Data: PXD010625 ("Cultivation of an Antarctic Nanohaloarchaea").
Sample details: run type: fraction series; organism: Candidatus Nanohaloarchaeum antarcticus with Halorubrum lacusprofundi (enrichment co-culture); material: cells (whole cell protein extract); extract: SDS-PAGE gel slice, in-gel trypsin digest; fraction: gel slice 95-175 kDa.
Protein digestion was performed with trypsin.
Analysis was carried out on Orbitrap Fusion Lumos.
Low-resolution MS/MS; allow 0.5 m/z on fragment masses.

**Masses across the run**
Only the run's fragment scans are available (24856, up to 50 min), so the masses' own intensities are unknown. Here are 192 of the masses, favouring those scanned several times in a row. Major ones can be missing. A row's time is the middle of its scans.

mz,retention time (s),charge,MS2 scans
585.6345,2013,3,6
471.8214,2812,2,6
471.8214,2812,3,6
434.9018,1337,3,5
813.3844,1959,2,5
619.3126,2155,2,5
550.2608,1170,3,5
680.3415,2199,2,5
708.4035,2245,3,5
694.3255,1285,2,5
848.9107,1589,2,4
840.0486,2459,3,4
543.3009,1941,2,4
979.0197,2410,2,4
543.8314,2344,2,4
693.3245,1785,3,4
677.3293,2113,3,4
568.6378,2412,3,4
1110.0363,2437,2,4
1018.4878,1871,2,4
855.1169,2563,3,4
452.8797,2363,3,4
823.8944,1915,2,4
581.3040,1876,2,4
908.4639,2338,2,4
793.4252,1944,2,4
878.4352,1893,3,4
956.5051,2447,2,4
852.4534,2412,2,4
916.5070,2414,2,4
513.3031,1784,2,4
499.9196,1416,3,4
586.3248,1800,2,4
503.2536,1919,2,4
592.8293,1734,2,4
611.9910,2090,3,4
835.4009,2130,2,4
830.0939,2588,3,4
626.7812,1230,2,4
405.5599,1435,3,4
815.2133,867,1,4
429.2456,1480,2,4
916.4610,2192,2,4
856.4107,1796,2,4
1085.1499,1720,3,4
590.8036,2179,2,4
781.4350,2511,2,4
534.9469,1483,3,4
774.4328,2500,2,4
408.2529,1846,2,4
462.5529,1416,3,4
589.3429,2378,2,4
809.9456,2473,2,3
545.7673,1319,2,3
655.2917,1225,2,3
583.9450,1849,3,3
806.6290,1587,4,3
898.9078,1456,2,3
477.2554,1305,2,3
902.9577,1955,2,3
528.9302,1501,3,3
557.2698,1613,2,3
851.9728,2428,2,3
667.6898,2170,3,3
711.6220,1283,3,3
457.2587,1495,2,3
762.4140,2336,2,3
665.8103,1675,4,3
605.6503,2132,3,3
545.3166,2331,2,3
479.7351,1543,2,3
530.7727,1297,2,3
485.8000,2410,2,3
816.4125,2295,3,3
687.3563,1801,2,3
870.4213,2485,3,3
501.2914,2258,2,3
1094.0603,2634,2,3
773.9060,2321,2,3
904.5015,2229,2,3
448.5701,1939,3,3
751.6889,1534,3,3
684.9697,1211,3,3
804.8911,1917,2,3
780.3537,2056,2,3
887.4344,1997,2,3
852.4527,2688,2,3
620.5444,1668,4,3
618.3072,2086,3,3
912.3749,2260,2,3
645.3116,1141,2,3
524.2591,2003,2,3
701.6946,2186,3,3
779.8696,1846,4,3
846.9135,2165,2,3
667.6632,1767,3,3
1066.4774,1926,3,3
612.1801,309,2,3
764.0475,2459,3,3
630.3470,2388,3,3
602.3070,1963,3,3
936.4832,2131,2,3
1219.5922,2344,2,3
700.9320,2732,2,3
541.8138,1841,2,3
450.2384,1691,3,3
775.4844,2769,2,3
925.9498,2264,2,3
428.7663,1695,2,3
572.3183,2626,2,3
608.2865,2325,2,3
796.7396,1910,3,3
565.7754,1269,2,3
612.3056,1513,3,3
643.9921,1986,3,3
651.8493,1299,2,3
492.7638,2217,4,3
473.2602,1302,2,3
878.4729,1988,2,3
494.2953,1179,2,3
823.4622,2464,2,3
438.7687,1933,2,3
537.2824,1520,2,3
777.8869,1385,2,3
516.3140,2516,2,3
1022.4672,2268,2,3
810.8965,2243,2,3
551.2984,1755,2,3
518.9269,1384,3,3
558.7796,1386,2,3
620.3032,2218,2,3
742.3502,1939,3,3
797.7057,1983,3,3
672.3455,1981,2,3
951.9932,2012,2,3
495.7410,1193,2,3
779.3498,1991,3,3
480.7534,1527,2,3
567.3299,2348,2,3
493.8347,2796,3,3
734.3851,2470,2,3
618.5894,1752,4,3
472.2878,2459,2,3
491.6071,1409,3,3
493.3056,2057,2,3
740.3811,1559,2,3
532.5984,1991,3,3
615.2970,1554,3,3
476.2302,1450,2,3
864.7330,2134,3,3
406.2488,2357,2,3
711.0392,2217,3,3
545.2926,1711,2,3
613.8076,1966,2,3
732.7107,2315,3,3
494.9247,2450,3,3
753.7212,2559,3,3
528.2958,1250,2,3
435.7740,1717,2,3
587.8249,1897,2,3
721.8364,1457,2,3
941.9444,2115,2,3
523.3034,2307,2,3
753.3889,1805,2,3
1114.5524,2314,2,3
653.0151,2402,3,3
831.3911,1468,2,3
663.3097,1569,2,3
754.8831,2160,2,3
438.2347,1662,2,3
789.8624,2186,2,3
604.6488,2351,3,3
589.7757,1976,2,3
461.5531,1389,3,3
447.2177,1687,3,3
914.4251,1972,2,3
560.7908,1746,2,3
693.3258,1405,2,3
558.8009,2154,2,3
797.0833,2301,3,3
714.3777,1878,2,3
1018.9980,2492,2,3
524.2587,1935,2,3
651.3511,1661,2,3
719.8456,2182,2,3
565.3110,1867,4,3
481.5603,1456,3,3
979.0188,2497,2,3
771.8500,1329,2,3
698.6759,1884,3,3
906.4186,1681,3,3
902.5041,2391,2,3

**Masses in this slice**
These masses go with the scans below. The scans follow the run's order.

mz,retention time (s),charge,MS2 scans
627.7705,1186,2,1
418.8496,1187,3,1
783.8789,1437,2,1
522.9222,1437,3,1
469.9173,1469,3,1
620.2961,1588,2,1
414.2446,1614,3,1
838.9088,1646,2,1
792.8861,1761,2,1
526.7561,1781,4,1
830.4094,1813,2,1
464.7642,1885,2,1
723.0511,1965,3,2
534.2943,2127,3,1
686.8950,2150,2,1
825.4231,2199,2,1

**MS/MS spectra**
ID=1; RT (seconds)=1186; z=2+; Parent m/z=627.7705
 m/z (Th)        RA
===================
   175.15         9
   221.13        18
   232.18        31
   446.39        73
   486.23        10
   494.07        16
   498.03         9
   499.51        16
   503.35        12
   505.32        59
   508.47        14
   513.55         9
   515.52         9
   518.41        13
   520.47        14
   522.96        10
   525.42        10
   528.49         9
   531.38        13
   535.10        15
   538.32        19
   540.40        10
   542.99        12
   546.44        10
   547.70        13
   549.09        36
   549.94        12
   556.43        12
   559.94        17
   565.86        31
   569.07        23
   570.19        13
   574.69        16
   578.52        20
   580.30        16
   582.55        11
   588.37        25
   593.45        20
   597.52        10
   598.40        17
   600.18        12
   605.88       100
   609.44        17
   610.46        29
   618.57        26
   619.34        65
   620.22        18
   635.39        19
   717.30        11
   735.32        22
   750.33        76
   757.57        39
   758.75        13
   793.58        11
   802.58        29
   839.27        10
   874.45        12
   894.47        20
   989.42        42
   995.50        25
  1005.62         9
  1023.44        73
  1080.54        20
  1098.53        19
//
Assigned peaks:
  175.15 y1 +R
  232.18 y2 +G
  505.32 y5 +GSE
  735.32 y7 +DD
  446.39 y8^2 +R
  635.39 b5
  750.33 b6 +D
  894.47 b8 +GS
  1023.44 b9 +E
  1080.54 b10 +G
  717.30 y7-H2O
  874.45 y8-NH3
  989.42 y9-NH3
  503.35 b4-NH3
  221.13 a2
  995.50 a9
Match: TFDRDDGSEGR
Est. probability: 99%

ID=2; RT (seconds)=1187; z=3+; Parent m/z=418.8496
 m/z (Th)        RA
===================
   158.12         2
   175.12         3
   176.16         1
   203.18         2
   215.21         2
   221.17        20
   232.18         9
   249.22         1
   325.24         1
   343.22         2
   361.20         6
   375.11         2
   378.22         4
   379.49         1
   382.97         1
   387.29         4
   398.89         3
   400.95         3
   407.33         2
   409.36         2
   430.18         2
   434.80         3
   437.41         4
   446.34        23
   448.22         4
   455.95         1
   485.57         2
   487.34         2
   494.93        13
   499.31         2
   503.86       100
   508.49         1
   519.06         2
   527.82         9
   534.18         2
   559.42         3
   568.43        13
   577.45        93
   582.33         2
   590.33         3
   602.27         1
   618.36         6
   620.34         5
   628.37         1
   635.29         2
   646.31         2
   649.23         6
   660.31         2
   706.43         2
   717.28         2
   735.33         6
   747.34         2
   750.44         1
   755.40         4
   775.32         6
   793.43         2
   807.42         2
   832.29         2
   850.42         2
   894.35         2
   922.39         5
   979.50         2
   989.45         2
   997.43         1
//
The same neutral mass as scan 1, at another charge and at about the same time. Recurring here: that scan's b5, b8, y1, y2, y7 and y8^2.
Assigned peaks:
  175.12 y1 +R
  232.18 y2 +G
  361.20 y3 +E
  448.22 y4 +S
  620.34 y6 +DG
  735.33 y7 +D
  446.34 y8^2 +R
  503.86 y9^2 +D
  577.45 y10^2 +F
  635.29 b5
  807.42 b7 +DG
  894.35 b8 +S
  717.28 y7-H2O
  494.93 y9-H2O^2
  568.43 y10-H2O^2
  221.17 a2
Match: TFDRDDGSEGR
Est. probability: 99%

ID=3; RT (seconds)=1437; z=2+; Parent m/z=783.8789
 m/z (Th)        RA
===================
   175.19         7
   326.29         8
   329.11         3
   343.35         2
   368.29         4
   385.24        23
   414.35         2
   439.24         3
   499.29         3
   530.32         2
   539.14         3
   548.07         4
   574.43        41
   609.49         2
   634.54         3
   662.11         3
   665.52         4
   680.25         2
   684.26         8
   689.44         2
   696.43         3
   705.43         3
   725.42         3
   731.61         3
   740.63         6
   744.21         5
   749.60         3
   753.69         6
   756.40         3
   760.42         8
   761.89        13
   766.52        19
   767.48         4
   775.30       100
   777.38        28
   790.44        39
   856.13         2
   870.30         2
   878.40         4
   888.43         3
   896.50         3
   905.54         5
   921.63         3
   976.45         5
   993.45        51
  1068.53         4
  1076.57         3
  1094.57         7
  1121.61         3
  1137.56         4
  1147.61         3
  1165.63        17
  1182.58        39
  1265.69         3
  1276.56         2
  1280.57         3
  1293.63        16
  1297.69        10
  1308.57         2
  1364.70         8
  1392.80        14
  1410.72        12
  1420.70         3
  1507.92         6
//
Assigned peaks:
  175.19 y1 +R
  574.43 y5
  689.44 y6 +D
  790.44 y7 +T
  905.54 y8 +D
  1068.53 y9 +Y
  1182.58 y10 +N
  1297.69 y11 +D
  1410.72 y12 +L
  385.24 b3 +RLD
  499.29 b4 +N
  777.38 b6 +YD
  878.40 b7 +T
  993.45 b8 +D
  1094.57 b9 +T
  1165.63 b10 +A
  1293.63 b11 +Q
  1392.80 b12 +V
  888.43 y8-NH3
  1280.57 y11-NH3
  368.29 b3-NH3
  760.42 b6-NH3
  976.45 b8-NH3
  1076.57 b9-H2O
  1147.61 b10-H2O
  1276.56 b11-NH3
  634.54 a5
  1137.56 a10
  1265.69 a11
  1364.70 a12
  775.30 precursor-H2O^2
Match: RLDNYDTDTAQVR
Est. probability: 99%

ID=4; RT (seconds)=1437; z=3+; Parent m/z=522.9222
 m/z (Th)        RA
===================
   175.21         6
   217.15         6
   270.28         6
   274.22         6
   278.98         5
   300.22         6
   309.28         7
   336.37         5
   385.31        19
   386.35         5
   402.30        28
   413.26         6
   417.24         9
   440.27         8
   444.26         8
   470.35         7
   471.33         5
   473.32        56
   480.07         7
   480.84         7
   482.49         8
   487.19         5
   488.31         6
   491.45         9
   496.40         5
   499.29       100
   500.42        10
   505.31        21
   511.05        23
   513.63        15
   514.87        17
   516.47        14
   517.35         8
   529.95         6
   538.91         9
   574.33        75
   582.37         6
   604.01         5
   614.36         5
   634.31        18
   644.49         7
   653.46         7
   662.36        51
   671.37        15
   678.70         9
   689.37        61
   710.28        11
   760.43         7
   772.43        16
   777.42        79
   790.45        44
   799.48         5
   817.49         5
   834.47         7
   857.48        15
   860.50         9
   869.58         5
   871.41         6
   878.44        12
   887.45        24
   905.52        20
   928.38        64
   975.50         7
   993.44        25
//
The same neutral mass as scan 3, at another charge and at about the same time. Recurring here: that scan's b6, b7, b8, y1, y5, y6, y7 and y8.
Assigned peaks:
  175.21 y1 +R
  274.22 y2 +V
  402.30 y3 +Q
  473.32 y4 +A
  574.33 y5 +T
  689.37 y6 +D
  790.45 y7 +T
  905.52 y8 +D
  270.28 b2 +RL
  385.31 b3 +D
  499.29 b4 +N
  662.36 b5 +Y
  777.42 b6 +D
  878.44 b7 +T
  993.44 b8 +D
  671.37 y6-H2O
  772.43 y7-H2O
  887.45 y8-H2O
  444.26 y8-H2O^2
  975.50 b8-H2O
  538.91 b9-H2O^2
  386.35 b3 M+1
  500.42 b4 M+1
Match: RLDNYDTDTAQVR
Est. probability: 99%

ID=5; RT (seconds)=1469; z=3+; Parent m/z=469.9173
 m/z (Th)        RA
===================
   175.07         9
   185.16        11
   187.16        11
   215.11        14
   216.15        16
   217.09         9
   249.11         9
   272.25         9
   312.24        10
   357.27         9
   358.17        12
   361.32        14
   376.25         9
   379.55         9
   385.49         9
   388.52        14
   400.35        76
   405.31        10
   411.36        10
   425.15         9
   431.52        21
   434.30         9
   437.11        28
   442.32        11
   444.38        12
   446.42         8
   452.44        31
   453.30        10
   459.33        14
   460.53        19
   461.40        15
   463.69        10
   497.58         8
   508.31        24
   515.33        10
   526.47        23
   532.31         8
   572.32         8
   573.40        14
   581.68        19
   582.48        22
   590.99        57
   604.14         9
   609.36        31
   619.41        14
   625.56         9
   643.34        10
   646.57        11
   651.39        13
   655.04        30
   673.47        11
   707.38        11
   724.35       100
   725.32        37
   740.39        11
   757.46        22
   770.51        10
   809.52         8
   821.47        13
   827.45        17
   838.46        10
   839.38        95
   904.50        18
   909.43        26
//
Assigned peaks:
  400.35 y3 +PRK
  515.33 y4 +D
  643.34 y5 +Q
  757.46 y6 +N
  379.55 y6^2
  904.50 y7 +F
  452.44 y7^2
  526.47 y8^2 +F
  590.99 y9^2 +E
  655.04 y10^2 +K
  357.27 b3 +VKE
  651.39 b5 +FF
Match: VKEFFNQDPRK
Est. probability: 99%

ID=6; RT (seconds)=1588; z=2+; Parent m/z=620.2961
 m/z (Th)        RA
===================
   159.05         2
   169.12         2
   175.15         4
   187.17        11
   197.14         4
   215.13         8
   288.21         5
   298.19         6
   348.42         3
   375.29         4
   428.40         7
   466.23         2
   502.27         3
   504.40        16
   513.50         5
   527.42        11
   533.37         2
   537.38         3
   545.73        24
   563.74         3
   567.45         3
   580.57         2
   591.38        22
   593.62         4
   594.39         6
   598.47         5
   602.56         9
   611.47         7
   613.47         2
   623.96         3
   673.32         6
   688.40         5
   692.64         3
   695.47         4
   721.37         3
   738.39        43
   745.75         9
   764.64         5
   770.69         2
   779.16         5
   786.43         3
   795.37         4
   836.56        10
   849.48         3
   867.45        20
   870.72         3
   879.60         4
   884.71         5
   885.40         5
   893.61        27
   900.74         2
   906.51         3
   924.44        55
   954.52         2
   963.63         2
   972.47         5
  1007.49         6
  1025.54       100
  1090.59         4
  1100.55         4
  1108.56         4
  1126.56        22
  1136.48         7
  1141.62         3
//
Assigned peaks:
  175.15 y1 +R
  375.29 y3 +AE
  504.40 y4 +E
  591.38 y5 +S
  738.39 y6 +F
  867.45 y7 +E
  924.44 y8 +G
  1025.54 y9 +T
  1126.56 y10 +T
  215.13 b2 +LT
  502.27 b5 +TGE
  721.37 y6-NH3
  849.48 y7-H2O
  906.51 y8-H2O
  1007.49 y9-H2O
  1108.56 y10-H2O
  197.14 b2-H2O
  298.19 b3-H2O
  187.17 a2
  288.21 a3
  611.47 precursor-H2O^2
Match: LTTGEFSEAER
Est. probability: 99%

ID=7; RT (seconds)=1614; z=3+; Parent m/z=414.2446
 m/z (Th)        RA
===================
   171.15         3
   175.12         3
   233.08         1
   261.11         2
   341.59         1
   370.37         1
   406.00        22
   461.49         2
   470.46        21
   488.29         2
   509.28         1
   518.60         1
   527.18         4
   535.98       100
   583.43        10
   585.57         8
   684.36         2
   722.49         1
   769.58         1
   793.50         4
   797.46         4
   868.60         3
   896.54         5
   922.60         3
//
Assigned peaks:
  175.12 y1 +R
  583.43 y5
  406.00 y7^2 +AR
  470.46 y8^2 +E
  535.98 y9^2 +M
  585.57 y10^2 +V
  171.15 b2 +AV
  868.60 b8
  793.50 y7-NH3
  922.60 y8-NH3
  461.49 y8-H2O^2
Match: AVMEARPIVVR
Est. probability: 99%

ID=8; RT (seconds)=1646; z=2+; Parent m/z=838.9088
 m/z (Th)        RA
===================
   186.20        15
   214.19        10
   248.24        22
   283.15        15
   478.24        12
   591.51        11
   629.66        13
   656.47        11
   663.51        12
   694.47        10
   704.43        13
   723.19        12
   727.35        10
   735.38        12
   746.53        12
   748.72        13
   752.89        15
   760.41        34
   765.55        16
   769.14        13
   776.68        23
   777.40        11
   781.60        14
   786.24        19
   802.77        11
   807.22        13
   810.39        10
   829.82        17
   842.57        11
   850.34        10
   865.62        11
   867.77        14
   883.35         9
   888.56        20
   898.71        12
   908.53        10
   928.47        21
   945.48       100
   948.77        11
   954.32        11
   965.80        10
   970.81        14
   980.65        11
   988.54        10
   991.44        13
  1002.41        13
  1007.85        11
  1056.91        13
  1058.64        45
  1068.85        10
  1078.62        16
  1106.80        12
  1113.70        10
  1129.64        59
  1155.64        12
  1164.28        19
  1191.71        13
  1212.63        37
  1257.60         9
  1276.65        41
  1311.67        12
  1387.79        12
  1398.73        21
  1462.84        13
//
Assigned peaks:
  760.41 y7
  888.56 y8 +Q
  945.48 y9 +G
  1058.64 y10 +I
  1129.64 y11 +A
  1276.65 y12 +M(ox)
  1462.84 y14 +SV
  781.60 y15^2 +V
  214.19 b2 +NV
  928.47 y9-NH3
  283.15 b3-H2O
  186.20 a2
Match: NVSVM(ox)AIGQGGENEVR selected as M+1
Est. probability: 99%

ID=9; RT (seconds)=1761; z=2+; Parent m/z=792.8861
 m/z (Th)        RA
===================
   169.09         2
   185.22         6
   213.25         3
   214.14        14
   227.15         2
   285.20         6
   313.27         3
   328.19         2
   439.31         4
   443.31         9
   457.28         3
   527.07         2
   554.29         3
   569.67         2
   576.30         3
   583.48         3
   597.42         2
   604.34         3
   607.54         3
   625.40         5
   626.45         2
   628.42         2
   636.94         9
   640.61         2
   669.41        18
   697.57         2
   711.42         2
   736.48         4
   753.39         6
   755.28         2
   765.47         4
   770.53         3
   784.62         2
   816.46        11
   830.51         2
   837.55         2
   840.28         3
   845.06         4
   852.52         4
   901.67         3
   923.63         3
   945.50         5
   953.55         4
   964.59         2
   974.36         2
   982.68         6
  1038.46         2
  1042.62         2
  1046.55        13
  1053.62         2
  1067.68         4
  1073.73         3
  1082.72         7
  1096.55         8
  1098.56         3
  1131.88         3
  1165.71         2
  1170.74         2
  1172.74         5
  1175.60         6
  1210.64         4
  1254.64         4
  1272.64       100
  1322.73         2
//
Assigned peaks:
  443.31 y4
  669.41 y6 +PE
  816.46 y7 +F
  945.50 y8 +E
  1046.55 y9 +T
  1175.60 y10 +E
  1272.64 y11 +P
  636.94 y11^2
  214.14 b3 +AAA
  313.27 b4 +V
  328.19 y3-H2O
  554.29 y5-H2O
  1254.64 y11-H2O
  285.20 a4
Match: AAAVPETEFPEPGNR
Est. probability: 99%

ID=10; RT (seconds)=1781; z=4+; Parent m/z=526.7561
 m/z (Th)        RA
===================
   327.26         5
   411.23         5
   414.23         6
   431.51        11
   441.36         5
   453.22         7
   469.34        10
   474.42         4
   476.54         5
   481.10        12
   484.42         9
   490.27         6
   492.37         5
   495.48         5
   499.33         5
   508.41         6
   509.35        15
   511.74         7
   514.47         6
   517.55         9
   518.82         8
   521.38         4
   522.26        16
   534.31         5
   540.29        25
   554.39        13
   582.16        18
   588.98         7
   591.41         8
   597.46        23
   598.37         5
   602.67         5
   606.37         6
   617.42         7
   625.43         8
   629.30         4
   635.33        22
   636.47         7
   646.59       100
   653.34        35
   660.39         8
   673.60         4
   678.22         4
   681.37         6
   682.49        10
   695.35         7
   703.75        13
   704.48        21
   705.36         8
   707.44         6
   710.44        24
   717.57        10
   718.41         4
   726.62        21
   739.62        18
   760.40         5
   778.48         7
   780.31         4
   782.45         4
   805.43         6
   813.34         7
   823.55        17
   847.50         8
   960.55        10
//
Assigned peaks:
  411.23 y3 +HVR
  597.46 y5 +GE
  710.44 y6 +I
  823.55 y7 +I
  960.55 y8 +H
  481.10 y8^2
  554.39 y9^2 +F
  646.59 y11^2 +PS
  431.51 y11^3
  726.62 y12^2 +C(cam)
  453.22 b4
  653.34 b6 +SL
  813.34 b7 +C(cam)
  499.33 b9^2 +PS
  847.50 b15^2
  717.57 y12-H2O^2
  635.33 b6-H2O
  540.29 y4 or b5
  598.37 y5 M+1
  636.47 b6-H2O M+1
Match: HGEESLC(cam)PSFHIIGEHVR
Est. probability: 99%

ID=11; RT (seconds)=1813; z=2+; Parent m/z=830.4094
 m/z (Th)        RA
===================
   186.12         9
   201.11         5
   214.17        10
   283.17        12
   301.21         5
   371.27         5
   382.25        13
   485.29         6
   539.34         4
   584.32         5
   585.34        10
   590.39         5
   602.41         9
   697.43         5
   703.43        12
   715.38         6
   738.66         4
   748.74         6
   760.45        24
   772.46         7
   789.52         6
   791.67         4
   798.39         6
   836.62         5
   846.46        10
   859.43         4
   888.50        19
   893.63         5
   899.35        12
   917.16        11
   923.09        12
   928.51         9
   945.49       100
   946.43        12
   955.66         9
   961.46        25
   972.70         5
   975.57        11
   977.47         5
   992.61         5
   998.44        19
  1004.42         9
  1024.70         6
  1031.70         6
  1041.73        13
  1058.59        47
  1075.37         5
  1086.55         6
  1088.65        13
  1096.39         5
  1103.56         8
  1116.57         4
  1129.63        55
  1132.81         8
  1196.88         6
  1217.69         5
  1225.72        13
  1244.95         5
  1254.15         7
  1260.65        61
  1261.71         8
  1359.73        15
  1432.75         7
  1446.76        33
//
Assigned peaks:
  703.43 y6
  760.45 y7 +G
  888.50 y8 +Q
  945.49 y9 +G
  1058.59 y10 +I
  1129.63 y11 +A
  1260.65 y12 +M
  1359.73 y13 +V
  1446.76 y14 +S
  214.17 b2 +NV
  301.21 b3 +S
  602.41 b6 +VMA
  715.38 b7 +I
  772.46 b8 +G
  928.51 y9-NH3
  283.17 b3-H2O
  382.25 b4-H2O
  584.32 b6-H2O
  585.34 b6-NH3
  697.43 b7-H2O
  186.12 a2
  946.43 y9 M+1
  1261.71 y12 M+1
Match: NVSVMAIGQGGENEVR
Est. probability: 99%

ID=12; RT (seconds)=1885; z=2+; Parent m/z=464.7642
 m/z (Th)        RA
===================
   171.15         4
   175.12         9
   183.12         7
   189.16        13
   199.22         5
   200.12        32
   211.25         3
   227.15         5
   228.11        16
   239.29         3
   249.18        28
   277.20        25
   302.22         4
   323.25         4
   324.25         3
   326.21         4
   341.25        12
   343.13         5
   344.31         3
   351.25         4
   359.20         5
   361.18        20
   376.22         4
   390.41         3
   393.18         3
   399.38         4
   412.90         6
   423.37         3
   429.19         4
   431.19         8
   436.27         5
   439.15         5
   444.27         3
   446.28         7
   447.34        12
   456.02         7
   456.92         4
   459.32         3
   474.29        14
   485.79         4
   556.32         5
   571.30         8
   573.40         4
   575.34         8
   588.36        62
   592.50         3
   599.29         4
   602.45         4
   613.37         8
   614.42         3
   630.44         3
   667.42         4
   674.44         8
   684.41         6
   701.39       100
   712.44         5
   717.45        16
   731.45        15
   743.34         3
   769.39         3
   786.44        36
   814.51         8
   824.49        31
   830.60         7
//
Assigned peaks:
  175.12 y1 +R
  361.18 y3 +AD
  474.29 y4 +I
  588.36 y5 +N
  701.39 y6 +L
  814.51 y7 +L
  228.11 b2 +NL
  341.25 b3 +L
  571.30 y5-NH3
  684.41 y6-NH3
  323.25 b3-H2O
  200.12 a2
Match: NLLNIADR
Est. probability: 99%

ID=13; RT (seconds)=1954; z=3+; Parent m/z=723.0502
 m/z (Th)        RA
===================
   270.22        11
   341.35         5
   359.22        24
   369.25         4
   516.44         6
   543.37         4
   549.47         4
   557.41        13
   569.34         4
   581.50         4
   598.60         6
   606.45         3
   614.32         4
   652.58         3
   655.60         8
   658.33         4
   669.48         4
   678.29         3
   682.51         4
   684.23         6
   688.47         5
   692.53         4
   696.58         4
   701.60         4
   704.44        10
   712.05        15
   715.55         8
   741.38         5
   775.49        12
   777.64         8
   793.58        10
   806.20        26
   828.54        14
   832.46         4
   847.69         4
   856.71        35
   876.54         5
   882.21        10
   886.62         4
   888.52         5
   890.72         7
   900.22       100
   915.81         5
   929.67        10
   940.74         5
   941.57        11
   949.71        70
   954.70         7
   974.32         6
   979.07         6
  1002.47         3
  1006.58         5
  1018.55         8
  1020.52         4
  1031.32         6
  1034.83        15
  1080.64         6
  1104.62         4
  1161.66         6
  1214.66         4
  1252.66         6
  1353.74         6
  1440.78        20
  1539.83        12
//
Assigned peaks:
  359.22 y3 +PSR
  658.33 y6 +ALD
  941.57 y9 +PGE
  549.47 y10^2 +R
  655.60 y12^2 +LV
  777.64 y14^2 +DE
  806.20 y15^2 +G
  856.71 y16^2 +T
  900.22 y17^2 +S
  949.71 y18^2 +V
  1034.83 y20^2 +GI
  270.22 b3 +VGI
  369.25 b4 +V
  557.41 b6 +ST
  614.32 b7 +G
  569.34 y5-H2O
  1080.64 y10-NH3
Match: VGIVSTGDELVRPGEALDPSR
Est. probability: 99%

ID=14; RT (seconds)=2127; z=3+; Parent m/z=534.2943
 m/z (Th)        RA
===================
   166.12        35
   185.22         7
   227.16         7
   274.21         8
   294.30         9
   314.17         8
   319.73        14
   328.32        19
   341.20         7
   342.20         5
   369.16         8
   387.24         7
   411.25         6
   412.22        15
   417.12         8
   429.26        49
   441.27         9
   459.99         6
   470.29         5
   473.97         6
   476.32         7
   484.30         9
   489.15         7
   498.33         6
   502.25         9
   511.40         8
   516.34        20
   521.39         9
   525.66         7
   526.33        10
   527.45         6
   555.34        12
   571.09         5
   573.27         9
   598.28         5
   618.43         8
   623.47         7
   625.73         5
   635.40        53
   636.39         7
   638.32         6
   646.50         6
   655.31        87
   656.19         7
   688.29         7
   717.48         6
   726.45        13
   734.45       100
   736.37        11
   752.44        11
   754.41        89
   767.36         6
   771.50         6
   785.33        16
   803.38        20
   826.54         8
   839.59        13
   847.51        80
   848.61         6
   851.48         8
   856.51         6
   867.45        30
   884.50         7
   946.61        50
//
Assigned peaks:
  294.30 y2 +FK
  521.39 y4 +NL
  635.40 y5 +N
  734.45 y6 +V
  847.51 y7 +I
  946.61 y8 +V
  473.97 y8^2
  429.26 b4
  526.33 b5 +P
  655.31 b6 +E
  328.32 b6^2
  754.41 b7 +V
  867.45 b8 +I
  411.25 b4-H2O
  412.22 b4-NH3
  638.32 b6-NH3
  736.37 b7-H2O
  498.33 a5
  636.39 y5 M+1
  656.19 b6 M+1
  848.61 y7 M+1
Match: KGENPEVIVNNLFK
Est. probability: 99%

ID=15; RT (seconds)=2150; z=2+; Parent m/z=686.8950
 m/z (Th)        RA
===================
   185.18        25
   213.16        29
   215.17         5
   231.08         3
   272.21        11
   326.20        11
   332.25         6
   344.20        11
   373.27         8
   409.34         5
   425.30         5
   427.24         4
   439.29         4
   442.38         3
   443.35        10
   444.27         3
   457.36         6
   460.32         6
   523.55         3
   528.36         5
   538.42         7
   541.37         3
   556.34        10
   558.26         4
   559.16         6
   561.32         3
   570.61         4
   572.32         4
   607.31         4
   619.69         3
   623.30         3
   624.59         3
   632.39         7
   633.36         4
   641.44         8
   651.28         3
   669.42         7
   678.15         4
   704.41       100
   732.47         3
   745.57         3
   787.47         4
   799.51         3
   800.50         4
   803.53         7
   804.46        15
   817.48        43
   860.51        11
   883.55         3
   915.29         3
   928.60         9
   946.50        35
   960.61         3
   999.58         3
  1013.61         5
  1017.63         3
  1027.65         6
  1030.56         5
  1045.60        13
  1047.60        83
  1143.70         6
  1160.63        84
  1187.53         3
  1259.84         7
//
Assigned peaks:
  332.25 y3 +ANK
  460.32 y4 +Q
  607.31 y5 +F
  704.41 y6 +P
  817.48 y7 +L
  946.50 y8 +E
  1047.60 y9 +T
  1160.63 y10 +I
  1259.84 y11 +V
  213.16 b2 +IV
  326.20 b3 +I
  427.24 b4 +T
  556.34 b5 +E
  669.42 b6 +L
  443.35 y4-NH3
  800.50 y7-NH3
  1030.56 y9-NH3
  1143.70 y10-NH3
  538.42 b5-H2O
  185.18 a2
  528.36 a5
  641.44 a6
  1013.61 a9
  444.27 y4-NH3 M+1
Match: IVITELPFQANK
Est. probability: 99%

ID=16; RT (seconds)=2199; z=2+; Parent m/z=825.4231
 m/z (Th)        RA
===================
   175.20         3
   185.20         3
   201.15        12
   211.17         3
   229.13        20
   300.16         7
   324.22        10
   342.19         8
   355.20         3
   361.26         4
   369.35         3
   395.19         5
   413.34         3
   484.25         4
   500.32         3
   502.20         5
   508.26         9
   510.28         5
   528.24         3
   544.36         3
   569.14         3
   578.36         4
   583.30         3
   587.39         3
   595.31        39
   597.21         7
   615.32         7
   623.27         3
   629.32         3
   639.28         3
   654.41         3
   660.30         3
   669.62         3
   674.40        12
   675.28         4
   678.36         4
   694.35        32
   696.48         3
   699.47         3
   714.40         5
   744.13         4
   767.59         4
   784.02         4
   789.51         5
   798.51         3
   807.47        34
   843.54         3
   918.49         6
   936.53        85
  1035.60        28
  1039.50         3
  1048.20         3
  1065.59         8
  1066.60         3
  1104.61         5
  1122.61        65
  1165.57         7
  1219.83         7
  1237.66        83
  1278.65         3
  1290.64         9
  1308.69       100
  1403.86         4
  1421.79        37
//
Assigned peaks:
  175.20 y1 +R
  361.26 y3 +GE
  508.26 y4 +F
  595.31 y5 +S
  694.35 y6 +V
  807.47 y7 +L
  936.53 y8 +E
  1035.60 y9 +V
  1122.61 y10 +S
  1237.66 y11 +D
  1308.69 y12 +A
  1421.79 y13 +I
  229.13 b2 +EV
  342.19 b3 +I
  413.34 b4 +A
  528.24 b5 +D
  615.32 b6 +S
  714.40 b7 +V
  843.54 b8 +E
  578.36 y5-NH3
  789.51 y7-H2O
  918.49 y8-H2O
  1104.61 y10-H2O
  1290.64 y12-H2O
  211.17 b2-H2O
  324.22 b3-H2O
  510.28 b5-H2O
  696.48 b7-H2O
  201.15 a2
  500.32 a5
  587.39 a6
Match: EVIADSVELVSFGER
Est. probability: 99%

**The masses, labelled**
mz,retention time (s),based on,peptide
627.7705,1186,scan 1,TFDRDDGSEGR
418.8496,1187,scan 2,TFDRDDGSEGR
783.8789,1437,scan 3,RLDNYDTDTAQVR
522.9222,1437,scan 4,RLDNYDTDTAQVR
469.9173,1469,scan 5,VKEFFNQDPRK
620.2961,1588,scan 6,LTTGEFSEAER
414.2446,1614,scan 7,AVMEARPIVVR
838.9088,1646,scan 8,NVSVM(ox)AIGQGGENEVR selected as M+1
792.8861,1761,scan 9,AAAVPETEFPEPGNR
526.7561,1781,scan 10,HGEESLC(cam)PSFHIIGEHVR
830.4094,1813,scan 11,NVSVMAIGQGGENEVR
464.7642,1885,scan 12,NLLNIADR
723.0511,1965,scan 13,VGIVSTGDELVRPGEALDPSR
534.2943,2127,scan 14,KGENPEVIVNNLFK
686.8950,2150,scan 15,IVITELPFQANK
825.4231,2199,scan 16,EVIADSVELVSFGER